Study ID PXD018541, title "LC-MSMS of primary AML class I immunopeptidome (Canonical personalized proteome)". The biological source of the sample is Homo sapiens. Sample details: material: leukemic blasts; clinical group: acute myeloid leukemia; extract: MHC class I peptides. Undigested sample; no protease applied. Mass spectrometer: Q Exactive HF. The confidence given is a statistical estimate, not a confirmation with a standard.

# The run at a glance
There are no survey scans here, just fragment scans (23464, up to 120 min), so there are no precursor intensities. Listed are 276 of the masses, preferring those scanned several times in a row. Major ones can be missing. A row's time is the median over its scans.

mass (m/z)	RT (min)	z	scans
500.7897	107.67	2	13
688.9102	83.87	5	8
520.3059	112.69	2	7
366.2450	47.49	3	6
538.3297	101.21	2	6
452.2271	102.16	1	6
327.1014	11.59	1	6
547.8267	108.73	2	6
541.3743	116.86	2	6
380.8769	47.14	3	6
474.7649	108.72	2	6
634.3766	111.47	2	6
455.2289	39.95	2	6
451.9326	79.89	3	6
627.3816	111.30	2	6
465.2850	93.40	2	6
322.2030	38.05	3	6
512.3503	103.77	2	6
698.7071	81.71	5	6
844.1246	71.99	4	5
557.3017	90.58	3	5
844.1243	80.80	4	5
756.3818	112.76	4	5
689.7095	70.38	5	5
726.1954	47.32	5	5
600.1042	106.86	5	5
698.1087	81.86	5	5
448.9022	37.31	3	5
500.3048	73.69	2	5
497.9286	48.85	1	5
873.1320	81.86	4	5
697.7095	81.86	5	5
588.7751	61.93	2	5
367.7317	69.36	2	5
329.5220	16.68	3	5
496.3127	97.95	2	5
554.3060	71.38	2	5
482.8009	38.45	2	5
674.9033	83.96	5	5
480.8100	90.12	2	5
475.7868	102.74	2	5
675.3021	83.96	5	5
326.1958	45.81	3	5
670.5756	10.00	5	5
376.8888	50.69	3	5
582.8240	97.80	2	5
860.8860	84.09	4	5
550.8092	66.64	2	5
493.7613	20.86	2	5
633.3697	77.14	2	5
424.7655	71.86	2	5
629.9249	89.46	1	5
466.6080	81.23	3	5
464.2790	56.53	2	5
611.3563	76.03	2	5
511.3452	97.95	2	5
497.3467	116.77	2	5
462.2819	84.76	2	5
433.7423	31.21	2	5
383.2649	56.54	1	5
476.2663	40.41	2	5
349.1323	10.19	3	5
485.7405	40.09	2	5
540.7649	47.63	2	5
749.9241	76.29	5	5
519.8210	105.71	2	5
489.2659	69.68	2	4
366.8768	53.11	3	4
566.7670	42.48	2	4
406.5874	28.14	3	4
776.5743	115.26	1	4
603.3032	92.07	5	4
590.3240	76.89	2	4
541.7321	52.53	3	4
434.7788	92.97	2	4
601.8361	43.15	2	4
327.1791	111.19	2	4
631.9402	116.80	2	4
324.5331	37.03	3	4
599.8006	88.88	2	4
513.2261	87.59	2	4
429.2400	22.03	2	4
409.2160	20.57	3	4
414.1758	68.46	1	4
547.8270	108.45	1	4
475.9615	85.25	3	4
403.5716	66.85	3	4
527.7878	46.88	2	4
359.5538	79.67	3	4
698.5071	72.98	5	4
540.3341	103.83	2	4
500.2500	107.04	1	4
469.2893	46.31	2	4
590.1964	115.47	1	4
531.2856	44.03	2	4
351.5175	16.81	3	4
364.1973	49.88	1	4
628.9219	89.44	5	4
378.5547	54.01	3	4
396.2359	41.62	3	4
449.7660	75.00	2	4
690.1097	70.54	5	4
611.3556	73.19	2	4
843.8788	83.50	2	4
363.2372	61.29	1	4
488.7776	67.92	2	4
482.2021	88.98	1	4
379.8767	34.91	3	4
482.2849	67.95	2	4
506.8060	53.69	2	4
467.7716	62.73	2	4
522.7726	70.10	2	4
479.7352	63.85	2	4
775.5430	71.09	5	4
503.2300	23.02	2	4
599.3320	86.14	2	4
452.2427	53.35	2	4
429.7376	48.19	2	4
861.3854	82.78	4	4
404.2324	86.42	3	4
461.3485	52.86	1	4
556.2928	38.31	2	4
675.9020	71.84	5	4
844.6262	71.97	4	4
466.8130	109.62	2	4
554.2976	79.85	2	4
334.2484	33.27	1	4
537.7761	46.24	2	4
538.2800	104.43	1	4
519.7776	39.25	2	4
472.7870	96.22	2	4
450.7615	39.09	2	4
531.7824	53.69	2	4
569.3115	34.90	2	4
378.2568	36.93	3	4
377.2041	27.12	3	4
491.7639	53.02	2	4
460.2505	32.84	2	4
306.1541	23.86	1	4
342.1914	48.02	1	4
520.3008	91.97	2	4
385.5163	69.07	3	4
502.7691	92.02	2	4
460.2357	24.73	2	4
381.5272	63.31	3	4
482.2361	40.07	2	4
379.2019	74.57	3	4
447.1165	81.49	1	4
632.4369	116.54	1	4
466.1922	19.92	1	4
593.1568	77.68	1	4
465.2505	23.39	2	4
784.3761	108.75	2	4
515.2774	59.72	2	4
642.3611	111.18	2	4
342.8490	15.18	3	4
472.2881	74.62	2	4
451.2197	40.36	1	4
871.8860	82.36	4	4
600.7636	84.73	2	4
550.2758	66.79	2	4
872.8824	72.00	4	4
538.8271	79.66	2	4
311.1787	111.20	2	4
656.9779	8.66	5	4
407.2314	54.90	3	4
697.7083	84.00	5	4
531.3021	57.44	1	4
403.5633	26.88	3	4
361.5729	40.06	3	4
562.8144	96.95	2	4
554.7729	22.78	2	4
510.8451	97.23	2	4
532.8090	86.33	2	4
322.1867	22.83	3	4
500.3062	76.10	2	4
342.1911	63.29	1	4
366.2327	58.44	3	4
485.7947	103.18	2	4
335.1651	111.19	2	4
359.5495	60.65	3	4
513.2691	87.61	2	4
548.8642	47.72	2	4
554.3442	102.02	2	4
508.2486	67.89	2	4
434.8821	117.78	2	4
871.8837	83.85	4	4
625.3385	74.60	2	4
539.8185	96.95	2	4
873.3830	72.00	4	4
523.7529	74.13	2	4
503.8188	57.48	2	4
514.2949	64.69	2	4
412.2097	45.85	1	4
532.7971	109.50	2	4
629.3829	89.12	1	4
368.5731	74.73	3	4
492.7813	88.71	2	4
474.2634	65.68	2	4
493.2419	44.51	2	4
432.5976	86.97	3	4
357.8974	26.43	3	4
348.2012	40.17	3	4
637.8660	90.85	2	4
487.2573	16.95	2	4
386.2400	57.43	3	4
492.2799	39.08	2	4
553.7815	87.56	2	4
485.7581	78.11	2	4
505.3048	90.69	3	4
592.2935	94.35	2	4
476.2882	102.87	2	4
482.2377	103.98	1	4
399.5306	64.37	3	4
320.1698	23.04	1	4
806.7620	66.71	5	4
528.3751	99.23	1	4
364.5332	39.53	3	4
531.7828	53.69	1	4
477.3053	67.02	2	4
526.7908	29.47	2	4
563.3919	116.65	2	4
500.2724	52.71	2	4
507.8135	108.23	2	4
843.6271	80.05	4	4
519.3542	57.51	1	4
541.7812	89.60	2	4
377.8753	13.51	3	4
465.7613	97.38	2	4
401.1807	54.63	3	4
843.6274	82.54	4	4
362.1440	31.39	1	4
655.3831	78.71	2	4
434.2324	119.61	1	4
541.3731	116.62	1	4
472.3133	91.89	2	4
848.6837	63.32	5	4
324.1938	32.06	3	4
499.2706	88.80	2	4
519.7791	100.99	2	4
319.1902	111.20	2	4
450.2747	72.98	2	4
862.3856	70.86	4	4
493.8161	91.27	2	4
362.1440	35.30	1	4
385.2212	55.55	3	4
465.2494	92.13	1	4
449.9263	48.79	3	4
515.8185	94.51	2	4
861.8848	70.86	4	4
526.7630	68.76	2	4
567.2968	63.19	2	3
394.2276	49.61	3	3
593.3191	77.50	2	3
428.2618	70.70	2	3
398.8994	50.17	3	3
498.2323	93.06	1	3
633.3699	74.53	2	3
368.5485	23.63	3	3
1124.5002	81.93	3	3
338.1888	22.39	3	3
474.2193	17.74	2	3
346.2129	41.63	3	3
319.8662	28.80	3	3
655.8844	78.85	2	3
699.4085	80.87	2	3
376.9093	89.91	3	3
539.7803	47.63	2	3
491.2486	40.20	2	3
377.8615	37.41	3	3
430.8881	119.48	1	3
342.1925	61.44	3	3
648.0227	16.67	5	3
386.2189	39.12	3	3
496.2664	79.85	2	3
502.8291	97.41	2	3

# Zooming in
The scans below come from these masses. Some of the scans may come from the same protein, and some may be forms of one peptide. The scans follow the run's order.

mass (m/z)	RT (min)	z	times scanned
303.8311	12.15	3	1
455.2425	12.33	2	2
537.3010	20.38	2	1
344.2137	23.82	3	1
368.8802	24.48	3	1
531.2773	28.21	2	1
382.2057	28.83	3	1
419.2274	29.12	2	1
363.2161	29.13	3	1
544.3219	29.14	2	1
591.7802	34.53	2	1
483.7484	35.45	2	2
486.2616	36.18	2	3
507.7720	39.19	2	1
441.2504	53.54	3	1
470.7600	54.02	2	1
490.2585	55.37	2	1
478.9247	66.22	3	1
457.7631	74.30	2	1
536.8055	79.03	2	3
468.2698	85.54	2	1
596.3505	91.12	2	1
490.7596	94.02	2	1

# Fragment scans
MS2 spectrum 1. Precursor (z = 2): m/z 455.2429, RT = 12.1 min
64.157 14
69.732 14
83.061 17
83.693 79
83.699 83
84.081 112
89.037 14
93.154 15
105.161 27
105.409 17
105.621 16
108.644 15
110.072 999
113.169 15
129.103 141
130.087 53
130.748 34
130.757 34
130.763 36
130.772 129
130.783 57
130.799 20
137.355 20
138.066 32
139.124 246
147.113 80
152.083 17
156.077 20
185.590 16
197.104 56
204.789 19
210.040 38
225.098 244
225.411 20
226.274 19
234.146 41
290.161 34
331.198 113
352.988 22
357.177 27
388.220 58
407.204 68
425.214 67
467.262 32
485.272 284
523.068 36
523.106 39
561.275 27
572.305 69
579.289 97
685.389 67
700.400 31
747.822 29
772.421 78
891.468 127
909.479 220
First choice: HSLSPGPSK
Assignment confidence: confident, 99%
Source protein: Serine/threonine-protein kinase pim-1 (PIM1, P11309)
Peaks accounted for:
84.081  imm K-NH3
110.072  imm H
129.103  y1-H2O
130.087  y1-NH3
147.113  y1
197.104  a2
225.098  b2
234.146  y2
331.198  y3
388.220  y4
407.204  b4-H2O
425.214  b4
467.262  y5-H2O
485.272  y5
561.275  b6-H2O
572.305  y6
579.289  b6
685.389  y7
772.421  y8
909.479  p

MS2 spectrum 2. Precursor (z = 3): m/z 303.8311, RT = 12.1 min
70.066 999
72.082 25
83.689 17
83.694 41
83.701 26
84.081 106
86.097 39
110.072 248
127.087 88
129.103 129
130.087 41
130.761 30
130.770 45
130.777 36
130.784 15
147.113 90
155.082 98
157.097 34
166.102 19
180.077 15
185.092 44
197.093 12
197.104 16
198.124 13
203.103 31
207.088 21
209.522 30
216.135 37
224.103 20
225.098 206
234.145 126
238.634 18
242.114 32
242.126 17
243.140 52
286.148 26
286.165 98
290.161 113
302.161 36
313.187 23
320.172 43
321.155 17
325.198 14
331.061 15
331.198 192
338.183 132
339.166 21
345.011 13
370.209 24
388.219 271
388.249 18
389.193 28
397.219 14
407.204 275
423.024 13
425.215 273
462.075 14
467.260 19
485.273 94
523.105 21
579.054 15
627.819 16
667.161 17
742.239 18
Same neutral mass as scan 1, in a different charge state and at about the same time. Recurring here: scan 1's b2, b4, y1, y2, y3, y4 and y5.
First choice: HSLSPGPSK
Assignment confidence: confident, 99%
Source protein: Serine/threonine-protein kinase pim-1 (PIM1, P11309)
Peaks accounted for:
70.066  imm P
84.081  imm K-NH3
86.097  imm L/I
110.072  imm H
127.087  int PG-CO
129.103  y1-H2O
130.087  y1-NH3
147.113  y1
155.082  int PG
157.097  y3-H2O²⁺
166.102  y3²⁺
185.092  int SP
197.104  a2
207.088  b2-H2O
216.135  y2-H2O
224.103  int SPG-H2O
225.098  b2
234.145  y2
242.114  int SPG
243.140  y5²⁺
313.187  y3-H2O
320.172  b3-H2O
331.198  y3
338.183  b3
339.166  int SPGP
370.209  y4-H2O
388.219  y4
397.219  a4
407.204  b4-H2O
425.215  b4
467.260  y5-H2O
485.273  y5

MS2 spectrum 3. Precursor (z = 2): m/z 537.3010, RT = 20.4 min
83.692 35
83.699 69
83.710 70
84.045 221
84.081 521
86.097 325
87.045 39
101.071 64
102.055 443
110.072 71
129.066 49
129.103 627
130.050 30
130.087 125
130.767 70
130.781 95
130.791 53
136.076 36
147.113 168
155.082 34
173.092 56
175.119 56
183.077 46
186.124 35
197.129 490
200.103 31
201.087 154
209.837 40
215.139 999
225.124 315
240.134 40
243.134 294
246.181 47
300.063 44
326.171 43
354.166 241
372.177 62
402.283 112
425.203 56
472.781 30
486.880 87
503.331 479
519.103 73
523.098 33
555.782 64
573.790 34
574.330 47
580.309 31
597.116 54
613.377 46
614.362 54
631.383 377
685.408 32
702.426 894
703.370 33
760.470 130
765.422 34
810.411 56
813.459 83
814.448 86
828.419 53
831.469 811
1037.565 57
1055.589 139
First choice: ELEAQTRVK
Assignment confidence: confident, 99%
Source protein: Lysine-specific demethylase 5B (KDM5B, Q9UGL1) (or a close relative)
Peaks accounted for:
84.045  imm E-H2O
84.081  imm K-NH3
86.097  imm L/I
101.071  imm Q
102.055  a1
129.103  y1-H2O
130.087  y1-NH3
147.113  y1
173.092  int EA-CO
183.077  int EA-H2O
200.103  int AQ
201.087  int EA
215.139  a2
225.124  b2-H2O
243.134  b2
246.181  y2
354.166  b3-H2O
372.177  b3
402.283  y3
425.203  b4-H2O
472.781  y8²⁺
503.331  y4
613.377  y5-H2O
614.362  y5-NH3
631.383  y5
702.426  y6
810.411  b7-H2O
813.459  y7-H2O
814.448  y7-NH3
828.419  b7
831.469  y7

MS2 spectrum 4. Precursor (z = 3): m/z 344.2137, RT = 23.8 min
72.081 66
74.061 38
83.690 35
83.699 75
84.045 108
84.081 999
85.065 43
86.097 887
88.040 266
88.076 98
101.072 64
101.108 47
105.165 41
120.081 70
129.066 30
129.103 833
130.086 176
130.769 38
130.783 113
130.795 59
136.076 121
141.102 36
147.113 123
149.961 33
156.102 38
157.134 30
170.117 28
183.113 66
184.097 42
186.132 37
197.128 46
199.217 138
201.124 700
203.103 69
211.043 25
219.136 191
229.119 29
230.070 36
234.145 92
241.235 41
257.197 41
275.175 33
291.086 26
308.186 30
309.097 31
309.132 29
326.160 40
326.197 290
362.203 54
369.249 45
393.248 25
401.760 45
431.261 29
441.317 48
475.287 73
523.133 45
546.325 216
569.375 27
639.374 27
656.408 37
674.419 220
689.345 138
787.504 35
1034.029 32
First choice: DIKKALQSK
Assignment confidence: confident, 99%
Source protein: SH3 domain-containing kinase-binding protein 1 (SH3KBP1, Q96B97)
Peaks accounted for:
74.061  y1²⁺
84.045  imm Q-NH3
84.081  imm K-NH3
86.097  imm L/I
88.040  a1
101.072  imm Q
101.108  imm K
129.103  y1-H2O
130.086  y1-NH3
147.113  y1
201.124  a2
229.119  b2
234.145  y2
362.203  y3
393.248  y7-NH3²⁺
401.760  y7²⁺
441.317  int IKKA
475.287  y4
546.325  y5
656.408  y6-H2O
674.419  y6

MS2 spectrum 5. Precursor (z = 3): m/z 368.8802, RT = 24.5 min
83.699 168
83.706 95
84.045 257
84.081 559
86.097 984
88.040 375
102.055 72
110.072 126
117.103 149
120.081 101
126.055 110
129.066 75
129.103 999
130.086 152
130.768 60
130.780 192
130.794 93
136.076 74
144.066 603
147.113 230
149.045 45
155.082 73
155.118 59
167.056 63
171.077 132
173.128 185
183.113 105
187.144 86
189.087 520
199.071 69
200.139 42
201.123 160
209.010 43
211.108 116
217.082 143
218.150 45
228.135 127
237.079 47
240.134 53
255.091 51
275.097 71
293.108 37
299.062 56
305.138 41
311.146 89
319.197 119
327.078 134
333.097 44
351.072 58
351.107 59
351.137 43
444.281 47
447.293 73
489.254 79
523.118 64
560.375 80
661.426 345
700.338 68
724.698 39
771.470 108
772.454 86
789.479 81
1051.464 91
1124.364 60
First choice: DTVQTLKTAK
Assignment confidence: confident, 99%
Source protein: S1 RNA-binding domain-containing protein 1 (SRBD1, Q8N5C6)
Peaks accounted for:
84.045  imm Q-NH3
84.081  imm K-NH3
86.097  imm L/I
88.040  a1
129.103  y1-H2O
130.086  y1-NH3
147.113  y1
189.087  a2
199.071  b2-H2O
200.139  y2-H2O
201.123  y2-NH3
217.082  b2
218.150  y2
319.197  y3
444.281  int TLKT
447.293  y4
560.375  y5
661.426  y6
771.470  y7-H2O
772.454  y7-NH3
789.479  y7

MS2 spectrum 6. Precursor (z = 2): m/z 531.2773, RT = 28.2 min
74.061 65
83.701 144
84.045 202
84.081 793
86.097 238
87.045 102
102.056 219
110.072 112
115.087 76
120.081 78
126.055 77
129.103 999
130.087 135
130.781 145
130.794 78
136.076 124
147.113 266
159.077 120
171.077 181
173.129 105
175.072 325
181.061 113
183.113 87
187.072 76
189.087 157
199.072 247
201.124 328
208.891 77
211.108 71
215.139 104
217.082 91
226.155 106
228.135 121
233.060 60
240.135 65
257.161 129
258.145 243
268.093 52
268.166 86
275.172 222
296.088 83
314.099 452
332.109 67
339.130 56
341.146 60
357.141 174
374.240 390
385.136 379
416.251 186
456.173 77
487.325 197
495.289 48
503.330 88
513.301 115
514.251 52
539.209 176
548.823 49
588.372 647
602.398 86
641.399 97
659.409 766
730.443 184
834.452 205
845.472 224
First choice: ESDAATIVQK
Assignment confidence: confident, 99%
Source protein: E3 ubiquitin-protein ligase UBR4 (UBR4, Q5T4S7)
Peaks accounted for:
74.061  imm T
84.045  imm E-H2O
84.081  imm K-NH3
86.097  imm L/I
102.056  a1
129.103  y1-H2O
130.087  y1-NH3
147.113  y1
159.077  int DA-CO
187.072  int DA
189.087  a2
199.072  b2-H2O
215.139  int TI
217.082  b2
228.135  int VQ
257.161  y2-H2O
258.145  y2-NH3
275.172  y2
314.099  b3-H2O
332.109  b3
374.240  y3
385.136  b4-H2O
456.173  b5-H2O
487.325  y4
588.372  y5
641.399  y6-H2O
659.409  y6
730.443  y7
845.472  y8

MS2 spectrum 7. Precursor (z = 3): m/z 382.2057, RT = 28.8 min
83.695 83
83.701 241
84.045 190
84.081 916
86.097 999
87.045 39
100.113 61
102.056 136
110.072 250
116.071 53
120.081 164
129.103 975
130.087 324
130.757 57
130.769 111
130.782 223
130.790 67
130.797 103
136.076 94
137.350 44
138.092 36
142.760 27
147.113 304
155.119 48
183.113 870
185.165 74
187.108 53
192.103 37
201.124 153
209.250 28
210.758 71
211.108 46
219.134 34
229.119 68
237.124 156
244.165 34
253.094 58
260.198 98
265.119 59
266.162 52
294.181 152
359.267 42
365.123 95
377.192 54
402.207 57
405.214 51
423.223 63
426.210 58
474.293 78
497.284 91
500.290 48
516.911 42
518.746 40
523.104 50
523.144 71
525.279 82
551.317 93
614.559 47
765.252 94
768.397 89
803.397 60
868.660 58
First choice: EVLDHKEFK
Assignment confidence: confident, 99%
Source protein: Histone-lysine N-methyltransferase SETD2 (SETD2, Q9BYW2)
Peaks accounted for:
84.045  imm E-H2O
84.081  imm K-NH3
86.097  imm L/I
102.056  a1
110.072  imm H
120.081  imm F
129.103  y1-H2O
130.087  y1-NH3
147.113  y1
201.124  a2
211.108  b2-H2O
229.119  b2
294.181  y2
402.207  y6²⁺
405.214  y3-H2O
423.223  y3
426.210  b7²⁺
551.317  y4
803.397  y6

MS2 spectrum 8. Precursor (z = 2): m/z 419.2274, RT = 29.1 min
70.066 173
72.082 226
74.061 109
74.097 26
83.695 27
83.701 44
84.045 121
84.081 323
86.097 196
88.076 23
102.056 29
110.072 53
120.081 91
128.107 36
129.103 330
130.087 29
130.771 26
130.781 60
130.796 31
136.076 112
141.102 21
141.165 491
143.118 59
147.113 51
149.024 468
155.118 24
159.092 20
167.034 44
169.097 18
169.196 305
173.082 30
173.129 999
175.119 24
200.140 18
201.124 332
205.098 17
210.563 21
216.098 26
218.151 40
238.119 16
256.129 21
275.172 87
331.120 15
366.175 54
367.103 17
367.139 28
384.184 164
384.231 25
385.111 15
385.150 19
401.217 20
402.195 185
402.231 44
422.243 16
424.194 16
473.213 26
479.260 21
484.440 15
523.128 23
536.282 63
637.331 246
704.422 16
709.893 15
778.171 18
First choice: TVTGGFGAK
Assignment confidence: confident, 99%
Source protein: Coiled-coil domain-containing protein 86 (CCDC86, Q9H6F5)
Peaks accounted for:
72.082  imm V
74.061  a1
84.081  imm K-NH3
120.081  imm F
129.103  y1-H2O
130.087  y1-NH3
147.113  y1
173.129  a2
200.140  y2-H2O
201.124  b2
216.098  int TGG
218.151  y2
275.172  y3
422.243  y4
479.260  y5
536.282  y6
637.331  y7

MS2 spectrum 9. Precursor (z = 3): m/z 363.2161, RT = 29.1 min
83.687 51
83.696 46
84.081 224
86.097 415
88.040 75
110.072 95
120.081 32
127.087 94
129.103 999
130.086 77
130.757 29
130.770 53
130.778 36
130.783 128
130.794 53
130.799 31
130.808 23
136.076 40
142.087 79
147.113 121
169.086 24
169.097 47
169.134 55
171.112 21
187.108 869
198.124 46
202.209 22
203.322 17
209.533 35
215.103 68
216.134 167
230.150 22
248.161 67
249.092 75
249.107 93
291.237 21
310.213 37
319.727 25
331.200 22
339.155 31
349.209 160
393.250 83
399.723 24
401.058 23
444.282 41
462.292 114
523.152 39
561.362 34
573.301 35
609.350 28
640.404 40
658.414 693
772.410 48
First choice: DVSKPVLTTK
Assignment confidence: confident, 99%
Source protein: Proteasome assembly chaperone 3 (PSMG3, Q9BT73)
Peaks accounted for:
84.081  imm K-NH3
86.097  imm L/I
88.040  a1
129.103  y1-H2O
130.086  y1-NH3
147.113  y1
187.108  a2
198.124  int SK-H2O
215.103  b2
216.134  int SK
230.150  y2-H2O
248.161  y2
310.213  int PVL
331.200  y3-H2O
349.209  y3
444.282  y4-H2O
462.292  y4
561.362  y5
640.404  y6-H2O
658.414  y6

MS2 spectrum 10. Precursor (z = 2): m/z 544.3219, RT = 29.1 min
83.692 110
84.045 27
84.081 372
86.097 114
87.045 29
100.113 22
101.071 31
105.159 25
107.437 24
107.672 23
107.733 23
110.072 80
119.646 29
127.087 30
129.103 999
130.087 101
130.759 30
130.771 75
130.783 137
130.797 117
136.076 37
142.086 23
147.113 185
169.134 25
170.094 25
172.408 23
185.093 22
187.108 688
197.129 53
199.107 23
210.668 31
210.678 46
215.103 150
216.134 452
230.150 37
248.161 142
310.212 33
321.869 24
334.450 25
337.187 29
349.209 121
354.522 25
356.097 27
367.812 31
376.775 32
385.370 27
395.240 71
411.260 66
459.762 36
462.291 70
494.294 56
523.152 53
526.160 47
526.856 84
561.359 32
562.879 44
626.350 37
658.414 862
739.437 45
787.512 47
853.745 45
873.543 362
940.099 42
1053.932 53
Same neutral mass as scan 9, at another charge and at about the same time. Recurring here: that scan's b2, y1, y2, y3, y4, y5 and y6.
First choice: DVSKPVLTTK
Assignment confidence: confident, 99%
Source protein: Proteasome assembly chaperone 3 (PSMG3, Q9BT73)
Peaks accounted for:
84.081  imm K-NH3
86.097  imm L/I
129.103  y1-H2O
130.087  y1-NH3
147.113  y1
169.134  int PV-CO
187.108  a2
197.129  int PV
215.103  b2
216.134  int SK
230.150  y2-H2O
248.161  y2
310.212  int PVL
349.209  y3
411.260  int PVLT
462.291  y4
561.359  y5
626.350  b6
658.414  y6
739.437  b7
873.543  y8

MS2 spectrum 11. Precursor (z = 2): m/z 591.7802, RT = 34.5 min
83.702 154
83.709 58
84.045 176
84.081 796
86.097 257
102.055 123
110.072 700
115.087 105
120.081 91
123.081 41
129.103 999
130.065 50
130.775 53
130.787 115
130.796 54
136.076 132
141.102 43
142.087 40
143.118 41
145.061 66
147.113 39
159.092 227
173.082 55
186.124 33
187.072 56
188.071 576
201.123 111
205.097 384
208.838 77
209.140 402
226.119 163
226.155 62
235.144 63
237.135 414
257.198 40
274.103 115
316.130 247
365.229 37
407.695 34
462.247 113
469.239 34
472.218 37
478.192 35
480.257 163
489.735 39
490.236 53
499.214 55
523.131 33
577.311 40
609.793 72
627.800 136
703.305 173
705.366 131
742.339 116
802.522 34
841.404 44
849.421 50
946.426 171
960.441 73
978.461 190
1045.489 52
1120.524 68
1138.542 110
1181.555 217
First choice: HVKDPQSGEW
Assignment confidence: confident, 99%
Source protein: Ubiquitin carboxyl-terminal hydrolase 48 (USP48, Q86UV5)
Peaks accounted for:
84.045  imm E-H2O
84.081  imm K-NH3
102.055  imm E
110.072  imm H
159.092  imm W
205.097  y1
209.140  a2
237.135  b2
274.103  int SGE
316.130  y2-H2O
365.229  b3
462.247  b4-H2O
469.239  int KDPQ
478.192  y4
480.257  b4
489.735  b9²⁺
499.214  int PQSGE
577.311  b5
703.305  y6
705.366  b6
849.421  b8
946.426  y8
978.461  b9
1045.489  y9

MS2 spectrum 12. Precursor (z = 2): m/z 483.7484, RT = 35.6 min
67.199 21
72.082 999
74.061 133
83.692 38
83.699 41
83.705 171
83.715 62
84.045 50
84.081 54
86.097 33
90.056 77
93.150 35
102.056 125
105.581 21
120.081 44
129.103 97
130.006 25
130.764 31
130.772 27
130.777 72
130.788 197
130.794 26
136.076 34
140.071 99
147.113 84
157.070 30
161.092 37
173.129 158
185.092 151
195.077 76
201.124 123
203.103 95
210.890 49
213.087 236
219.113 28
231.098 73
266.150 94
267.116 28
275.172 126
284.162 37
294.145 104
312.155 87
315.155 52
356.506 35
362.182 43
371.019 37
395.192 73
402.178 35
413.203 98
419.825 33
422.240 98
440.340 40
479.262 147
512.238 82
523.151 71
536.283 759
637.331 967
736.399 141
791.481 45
Compared with scan 8, the neutral mass is about 129.04 Da heavier. The peaks in common include that scan's y1, y3, y4, y5, y6 and y7.
First choice: ETVTGGFGAK
Assignment confidence: confident, 99%
Source protein: Coiled-coil domain-containing protein 86 (CCDC86, Q9H6F5)
Peaks accounted for:
72.082  imm V
74.061  imm T
84.045  imm E-H2O
84.081  imm K-NH3
102.056  a1
120.081  imm F
129.103  y1-H2O
147.113  y1
201.124  y2-NH3
203.103  a2
213.087  b2-H2O
231.098  b2
275.172  y3
312.155  b3-H2O
413.203  b4-H2O
422.240  y4
479.262  y5
536.283  y6
637.331  y7
736.399  y8

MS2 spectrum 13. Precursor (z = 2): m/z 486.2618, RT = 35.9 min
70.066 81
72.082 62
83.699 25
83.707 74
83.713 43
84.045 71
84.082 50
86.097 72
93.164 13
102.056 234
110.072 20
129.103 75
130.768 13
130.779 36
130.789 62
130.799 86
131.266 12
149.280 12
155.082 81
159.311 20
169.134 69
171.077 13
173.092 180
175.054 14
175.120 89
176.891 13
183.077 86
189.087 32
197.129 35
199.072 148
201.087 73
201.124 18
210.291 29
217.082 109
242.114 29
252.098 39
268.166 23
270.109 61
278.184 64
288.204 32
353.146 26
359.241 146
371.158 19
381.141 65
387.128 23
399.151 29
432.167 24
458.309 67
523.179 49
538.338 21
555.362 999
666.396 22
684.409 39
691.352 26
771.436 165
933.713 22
First choice: EASEPVALR
Assignment confidence: confident, 99%
Source protein: Arrestin domain-containing protein 4 (ARRDC4, Q8NCT1)
Peaks accounted for:
70.066  imm P
72.082  imm V
84.045  imm E-H2O
86.097  imm L/I
102.056  a1
169.134  int PV-CO
173.092  a2
175.120  y1
183.077  b2-H2O
189.087  int SE-CO
197.129  int PV
199.072  int SE-H2O
201.087  b2
217.082  int SE
268.166  int PVA
270.109  b3-H2O
278.184  y5²⁺
288.204  y2
359.241  y3
399.151  b4-H2O
458.309  y4
538.338  y5-NH3
555.362  y5
666.396  y6-H2O
684.409  y6
771.436  y7

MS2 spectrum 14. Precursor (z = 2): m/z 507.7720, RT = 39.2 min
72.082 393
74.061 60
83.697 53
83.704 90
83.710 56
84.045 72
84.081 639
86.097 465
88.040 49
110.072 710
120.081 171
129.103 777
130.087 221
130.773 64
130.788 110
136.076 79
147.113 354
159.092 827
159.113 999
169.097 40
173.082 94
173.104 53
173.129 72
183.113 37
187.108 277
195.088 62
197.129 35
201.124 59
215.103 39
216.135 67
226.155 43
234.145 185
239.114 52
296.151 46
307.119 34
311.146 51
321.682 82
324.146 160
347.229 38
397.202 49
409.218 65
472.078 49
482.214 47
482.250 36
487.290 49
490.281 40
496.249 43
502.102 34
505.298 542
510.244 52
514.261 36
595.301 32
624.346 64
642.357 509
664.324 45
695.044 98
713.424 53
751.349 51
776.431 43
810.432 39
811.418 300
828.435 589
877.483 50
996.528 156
First choice: SVWHGTLSK
Assignment confidence: confident, 99%
Source protein: FAST kinase domain-containing protein 4 (TBRG4, Q969Z0)
Peaks accounted for:
72.082  imm V
74.061  imm T
84.081  imm K-NH3
86.097  imm L/I
110.072  imm H
129.103  y1-H2O
130.087  y1-NH3
147.113  y1
159.092  imm W
159.113  a2
169.097  b2-H2O
173.129  int LS-CO
183.113  int LS-H2O
187.108  b2
195.088  int HG
201.124  int LS
216.135  y2-H2O
234.145  y2
296.151  int WH-CO
321.682  y6²⁺
324.146  int WH
347.229  y3
409.218  int HGTL
482.214  int WHGT
482.250  a4
487.290  y5-H2O
505.298  y5
510.244  b4
624.346  y6-H2O
642.357  y6
810.432  y7-H2O
828.435  y7

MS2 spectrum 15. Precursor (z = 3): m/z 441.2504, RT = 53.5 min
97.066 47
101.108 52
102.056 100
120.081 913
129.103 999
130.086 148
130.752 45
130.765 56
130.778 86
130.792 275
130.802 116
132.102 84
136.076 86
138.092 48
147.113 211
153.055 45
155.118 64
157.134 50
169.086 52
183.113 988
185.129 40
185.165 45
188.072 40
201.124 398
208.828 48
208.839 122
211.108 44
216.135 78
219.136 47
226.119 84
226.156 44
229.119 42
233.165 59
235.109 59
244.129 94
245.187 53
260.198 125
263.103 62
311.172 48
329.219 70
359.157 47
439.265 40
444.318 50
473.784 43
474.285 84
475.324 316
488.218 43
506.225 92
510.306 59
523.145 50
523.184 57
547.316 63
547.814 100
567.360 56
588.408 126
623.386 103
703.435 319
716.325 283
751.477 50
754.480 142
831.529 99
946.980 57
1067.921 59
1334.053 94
First choice: EVFDKDLSKLK
Assignment confidence: confident, 99%
Source protein: Disheveled-associated activator of morphogenesis 1 (DAAM1, Q9Y4D1)
Peaks accounted for:
101.108  imm K
102.056  a1
120.081  imm F
129.103  y1-H2O
130.086  y1-NH3
147.113  y1
201.124  a2
211.108  b2-H2O
229.119  b2
260.198  y2
329.219  int LSK
359.157  b6-NH3²⁺
473.784  y8²⁺
475.324  y4
506.225  int FDKD
547.316  y9²⁺
588.408  y5
703.435  y6
716.325  b6-H2O
831.529  y7

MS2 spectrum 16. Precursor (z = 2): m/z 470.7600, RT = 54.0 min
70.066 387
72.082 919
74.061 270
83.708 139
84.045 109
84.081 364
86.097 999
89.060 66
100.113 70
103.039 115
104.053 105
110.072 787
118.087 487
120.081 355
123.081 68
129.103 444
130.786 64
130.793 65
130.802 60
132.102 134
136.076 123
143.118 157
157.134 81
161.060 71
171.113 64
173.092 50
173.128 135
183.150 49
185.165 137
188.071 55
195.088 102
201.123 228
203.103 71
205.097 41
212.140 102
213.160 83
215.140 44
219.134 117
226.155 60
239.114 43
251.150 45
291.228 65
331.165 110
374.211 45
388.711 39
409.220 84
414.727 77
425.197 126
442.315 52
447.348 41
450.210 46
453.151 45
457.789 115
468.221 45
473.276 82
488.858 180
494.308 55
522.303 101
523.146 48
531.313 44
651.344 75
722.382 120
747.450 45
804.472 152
First choice: GLTHIEATV
Assignment confidence: confident, 99%
Source protein: E3 ubiquitin-protein ligase UBR4 (UBR4, Q5T4S7)
Peaks accounted for:
72.082  imm V
74.061  imm T
84.045  imm E-H2O
86.097  imm L/I
110.072  imm H
118.087  y1
143.118  a2
171.113  b2
173.092  int AT
201.123  y2-H2O
215.140  int LT
219.134  y2
239.114  int TH
251.150  int HI
409.220  b4
494.308  a5
522.303  b5
651.344  b6
722.382  b7

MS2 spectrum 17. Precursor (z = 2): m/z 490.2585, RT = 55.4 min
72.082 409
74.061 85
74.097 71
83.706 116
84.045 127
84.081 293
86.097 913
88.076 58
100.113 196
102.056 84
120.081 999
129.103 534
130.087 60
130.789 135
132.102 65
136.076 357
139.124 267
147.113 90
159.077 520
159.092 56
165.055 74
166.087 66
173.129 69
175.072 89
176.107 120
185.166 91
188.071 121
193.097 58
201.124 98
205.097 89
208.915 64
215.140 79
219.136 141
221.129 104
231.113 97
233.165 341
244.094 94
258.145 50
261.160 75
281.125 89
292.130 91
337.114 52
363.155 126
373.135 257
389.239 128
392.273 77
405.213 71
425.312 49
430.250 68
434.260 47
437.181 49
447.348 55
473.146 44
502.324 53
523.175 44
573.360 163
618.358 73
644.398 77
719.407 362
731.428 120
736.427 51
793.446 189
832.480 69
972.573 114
First choice: DAGYAILEK
Assignment confidence: confident, 99%
Source protein: RNA-binding protein 10 (RBM10, P98175)
Peaks accounted for:
84.045  imm E-H2O
84.081  imm K-NH3
86.097  imm L/I
102.056  imm E
129.103  y1-H2O
130.087  y1-NH3
136.076  imm Y
147.113  y1
159.077  a2
244.094  b3
258.145  y2-H2O
292.130  int AGY
389.239  y3
405.213  int GYAI
502.324  y4
573.360  y5
719.407  y6-NH3
736.427  y6
793.446  y7

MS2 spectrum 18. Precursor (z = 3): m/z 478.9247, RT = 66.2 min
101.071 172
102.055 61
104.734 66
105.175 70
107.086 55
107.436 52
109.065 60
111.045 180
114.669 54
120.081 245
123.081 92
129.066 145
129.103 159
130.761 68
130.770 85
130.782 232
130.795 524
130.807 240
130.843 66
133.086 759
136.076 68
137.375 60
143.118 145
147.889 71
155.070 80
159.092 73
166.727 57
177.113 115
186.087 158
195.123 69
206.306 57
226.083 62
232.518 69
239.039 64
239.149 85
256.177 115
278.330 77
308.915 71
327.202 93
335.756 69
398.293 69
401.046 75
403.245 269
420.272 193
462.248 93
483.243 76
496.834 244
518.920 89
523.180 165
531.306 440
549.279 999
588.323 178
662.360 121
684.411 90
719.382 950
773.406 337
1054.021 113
First choice: RVFQGQGLSTRW
Assignment confidence: confident, 99%
Source protein: Adhesion G protein-coupled receptor E5 (ADGRE5, P48960)
Peaks accounted for:
101.071  imm Q
120.081  b2-NH3²⁺
159.092  imm W
186.087  int QG
239.149  b2-NH3
256.177  b2
403.245  b3
462.248  y3
531.306  b4
549.279  y4
588.323  b5
662.360  y5
719.382  y6
773.406  b7

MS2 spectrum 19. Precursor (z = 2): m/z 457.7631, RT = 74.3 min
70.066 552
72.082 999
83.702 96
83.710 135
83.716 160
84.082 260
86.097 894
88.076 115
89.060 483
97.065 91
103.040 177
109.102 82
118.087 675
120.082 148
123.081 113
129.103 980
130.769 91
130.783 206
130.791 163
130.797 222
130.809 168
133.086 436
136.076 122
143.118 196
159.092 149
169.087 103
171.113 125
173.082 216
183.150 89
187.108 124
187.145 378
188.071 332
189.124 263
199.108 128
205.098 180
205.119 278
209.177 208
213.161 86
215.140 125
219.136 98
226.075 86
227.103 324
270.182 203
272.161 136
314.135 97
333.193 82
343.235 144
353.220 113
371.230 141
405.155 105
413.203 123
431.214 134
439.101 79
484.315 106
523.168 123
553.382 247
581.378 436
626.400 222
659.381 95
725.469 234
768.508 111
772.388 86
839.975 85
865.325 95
First choice: TLGVIPESV
Assignment confidence: fairly confident, 95%
Source protein: Ubiquitin carboxyl-terminal hydrolase 48 (USP48, Q86UV5)
Peaks accounted for:
70.066  imm P
72.082  imm V
86.097  imm L/I
118.087  y1
187.108  y2-H2O
187.145  a2
205.119  y2
215.140  b2
270.182  int LGV
272.161  b3
314.135  int PES
343.235  a4
353.220  b4-H2O
371.230  b4
413.203  y4-H2O
431.214  y4
484.315  b5

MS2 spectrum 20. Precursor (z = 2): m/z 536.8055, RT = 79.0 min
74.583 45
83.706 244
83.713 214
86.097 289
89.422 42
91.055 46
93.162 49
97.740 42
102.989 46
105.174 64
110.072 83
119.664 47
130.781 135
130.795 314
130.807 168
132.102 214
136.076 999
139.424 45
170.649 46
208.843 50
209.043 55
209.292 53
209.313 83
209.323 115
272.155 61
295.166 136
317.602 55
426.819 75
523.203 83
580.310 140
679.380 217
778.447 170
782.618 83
First choice: ILHTDVVYL
Assignment confidence: confident, 98%
Source protein: S1 RNA-binding domain-containing protein 1 (SRBD1, Q8N5C6)
Peaks accounted for:
86.097  imm L/I
110.072  imm H
132.102  y1
136.076  imm Y
295.166  y2
580.310  b5
679.380  b6
778.447  b7

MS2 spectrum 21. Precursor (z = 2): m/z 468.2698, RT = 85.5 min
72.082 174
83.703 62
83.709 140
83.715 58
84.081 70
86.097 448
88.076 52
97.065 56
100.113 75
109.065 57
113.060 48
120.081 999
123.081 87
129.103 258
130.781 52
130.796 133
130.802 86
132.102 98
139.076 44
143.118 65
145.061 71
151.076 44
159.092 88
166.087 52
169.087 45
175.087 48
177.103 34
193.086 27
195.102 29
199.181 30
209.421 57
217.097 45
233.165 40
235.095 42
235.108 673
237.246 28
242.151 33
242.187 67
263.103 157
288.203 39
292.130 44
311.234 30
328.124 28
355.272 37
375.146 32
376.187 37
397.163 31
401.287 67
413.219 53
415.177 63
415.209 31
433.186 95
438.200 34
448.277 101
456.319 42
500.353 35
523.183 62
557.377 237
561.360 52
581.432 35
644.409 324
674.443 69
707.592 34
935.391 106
First choice: SGFSGVIRL
Assignment confidence: confident, 99%
Source protein: Serine/threonine-protein kinase pim-1 (PIM1, P11309)
Peaks accounted for:
72.082  imm V
86.097  imm L/I
120.081  imm F
132.102  y1
145.061  b2
288.203  y2
292.130  b3
401.287  y3
500.353  y4
557.377  y5
644.409  y6

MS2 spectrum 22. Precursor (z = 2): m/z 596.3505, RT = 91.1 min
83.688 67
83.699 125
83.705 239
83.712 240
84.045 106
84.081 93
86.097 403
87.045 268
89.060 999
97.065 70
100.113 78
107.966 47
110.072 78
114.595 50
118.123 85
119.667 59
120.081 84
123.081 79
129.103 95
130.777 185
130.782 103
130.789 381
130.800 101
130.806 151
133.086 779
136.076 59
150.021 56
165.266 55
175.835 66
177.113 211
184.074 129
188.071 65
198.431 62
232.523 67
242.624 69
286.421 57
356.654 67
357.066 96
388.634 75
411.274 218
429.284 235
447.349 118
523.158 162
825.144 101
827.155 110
First choice: unidentified

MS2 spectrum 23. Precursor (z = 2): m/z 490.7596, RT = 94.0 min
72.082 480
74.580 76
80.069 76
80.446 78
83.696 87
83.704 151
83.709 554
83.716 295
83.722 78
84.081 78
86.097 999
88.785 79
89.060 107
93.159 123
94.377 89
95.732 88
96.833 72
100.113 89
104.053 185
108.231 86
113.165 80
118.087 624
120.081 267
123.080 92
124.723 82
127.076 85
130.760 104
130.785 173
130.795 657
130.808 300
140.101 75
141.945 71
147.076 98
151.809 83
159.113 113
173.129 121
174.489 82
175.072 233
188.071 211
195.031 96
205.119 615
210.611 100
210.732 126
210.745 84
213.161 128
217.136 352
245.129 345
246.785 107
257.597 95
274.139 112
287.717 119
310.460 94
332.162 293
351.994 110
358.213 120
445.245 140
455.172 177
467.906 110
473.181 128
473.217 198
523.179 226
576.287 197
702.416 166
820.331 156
First choice: MLSPFISSV
Assignment confidence: fairly confident, 95%
Source protein: BRISC and BRCA1-A complex member 2 (BABAM2, Q9NXR7)
Peaks accounted for:
72.082  imm V
86.097  imm L/I
104.053  imm M
118.087  y1
120.081  imm F
205.119  y2
217.136  a2
245.129  b2
274.139  y3-H2O
332.162  b3
358.213  int PFI
445.245  int LSPF
576.287  b5

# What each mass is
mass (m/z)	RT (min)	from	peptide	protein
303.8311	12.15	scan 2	HSLSPGPSK	PIM1
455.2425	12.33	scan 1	HSLSPGPSK	PIM1
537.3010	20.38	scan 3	ELEAQTRVK	KDM5B (or a close relative)
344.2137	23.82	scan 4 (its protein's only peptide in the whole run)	DIKKALQSK	SH3KBP1 (rests on one peptide)
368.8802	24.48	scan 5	DTVQTLKTAK	SRBD1
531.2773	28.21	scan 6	ESDAATIVQK	UBR4
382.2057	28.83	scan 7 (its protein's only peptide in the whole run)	EVLDHKEFK	SETD2 (rests on one peptide)
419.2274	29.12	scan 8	TVTGGFGAK	CCDC86
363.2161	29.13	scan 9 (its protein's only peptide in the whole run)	DVSKPVLTTK	PSMG3 (rests on one peptide)
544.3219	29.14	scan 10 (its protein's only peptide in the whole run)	DVSKPVLTTK	PSMG3 (rests on one peptide)
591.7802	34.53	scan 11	HVKDPQSGEW	USP48
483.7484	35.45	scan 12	ETVTGGFGAK	CCDC86
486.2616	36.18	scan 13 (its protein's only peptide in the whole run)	EASEPVALR	ARRDC4 (rests on one peptide)
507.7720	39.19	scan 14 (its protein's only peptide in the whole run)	SVWHGTLSK	TBRG4 (rests on one peptide)
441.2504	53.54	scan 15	EVFDKDLSKLK	DAAM1
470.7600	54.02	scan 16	GLTHIEATV	UBR4
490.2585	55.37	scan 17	DAGYAILEK	RBM10
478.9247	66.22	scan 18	RVFQGQGLSTRW	ADGRE5
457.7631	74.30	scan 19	TLGVIPESV	USP48
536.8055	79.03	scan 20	ILHTDVVYL	SRBD1
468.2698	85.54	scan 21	SGFSGVIRL	PIM1
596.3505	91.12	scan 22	unknown	-
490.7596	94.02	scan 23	MLSPFISSV	BABAM2

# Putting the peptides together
- Scans 1, 2 and 21: 2 peptides of Serine/threonine-protein kinase pim-1 (PIM1, P11309). These scans cover residues 98-106 and 305-313 of its 313 residues.
- Scans 5 and 20: 2 peptides of S1 RNA-binding domain-containing protein 1 (SRBD1, Q8N5C6). These scans cover residues 106-115 and 561-569 of its 995 residues.
- Scans 6 and 16: 2 peptides of E3 ubiquitin-protein ligase UBR4 (UBR4, Q5T4S7). These scans cover residues 371-380 and 2649-2657 of its 5183 residues.
- Scans 8 and 12: 2 peptides of Coiled-coil domain-containing protein 86 (CCDC86, Q9H6F5). These scans cover residues 203-212 of its 360 residues.
- Scans 11 and 19: 2 peptides of Ubiquitin carboxyl-terminal hydrolase 48 (USP48, Q86UV5). These scans cover residues 357-366 and 991-999 of its 1035 residues.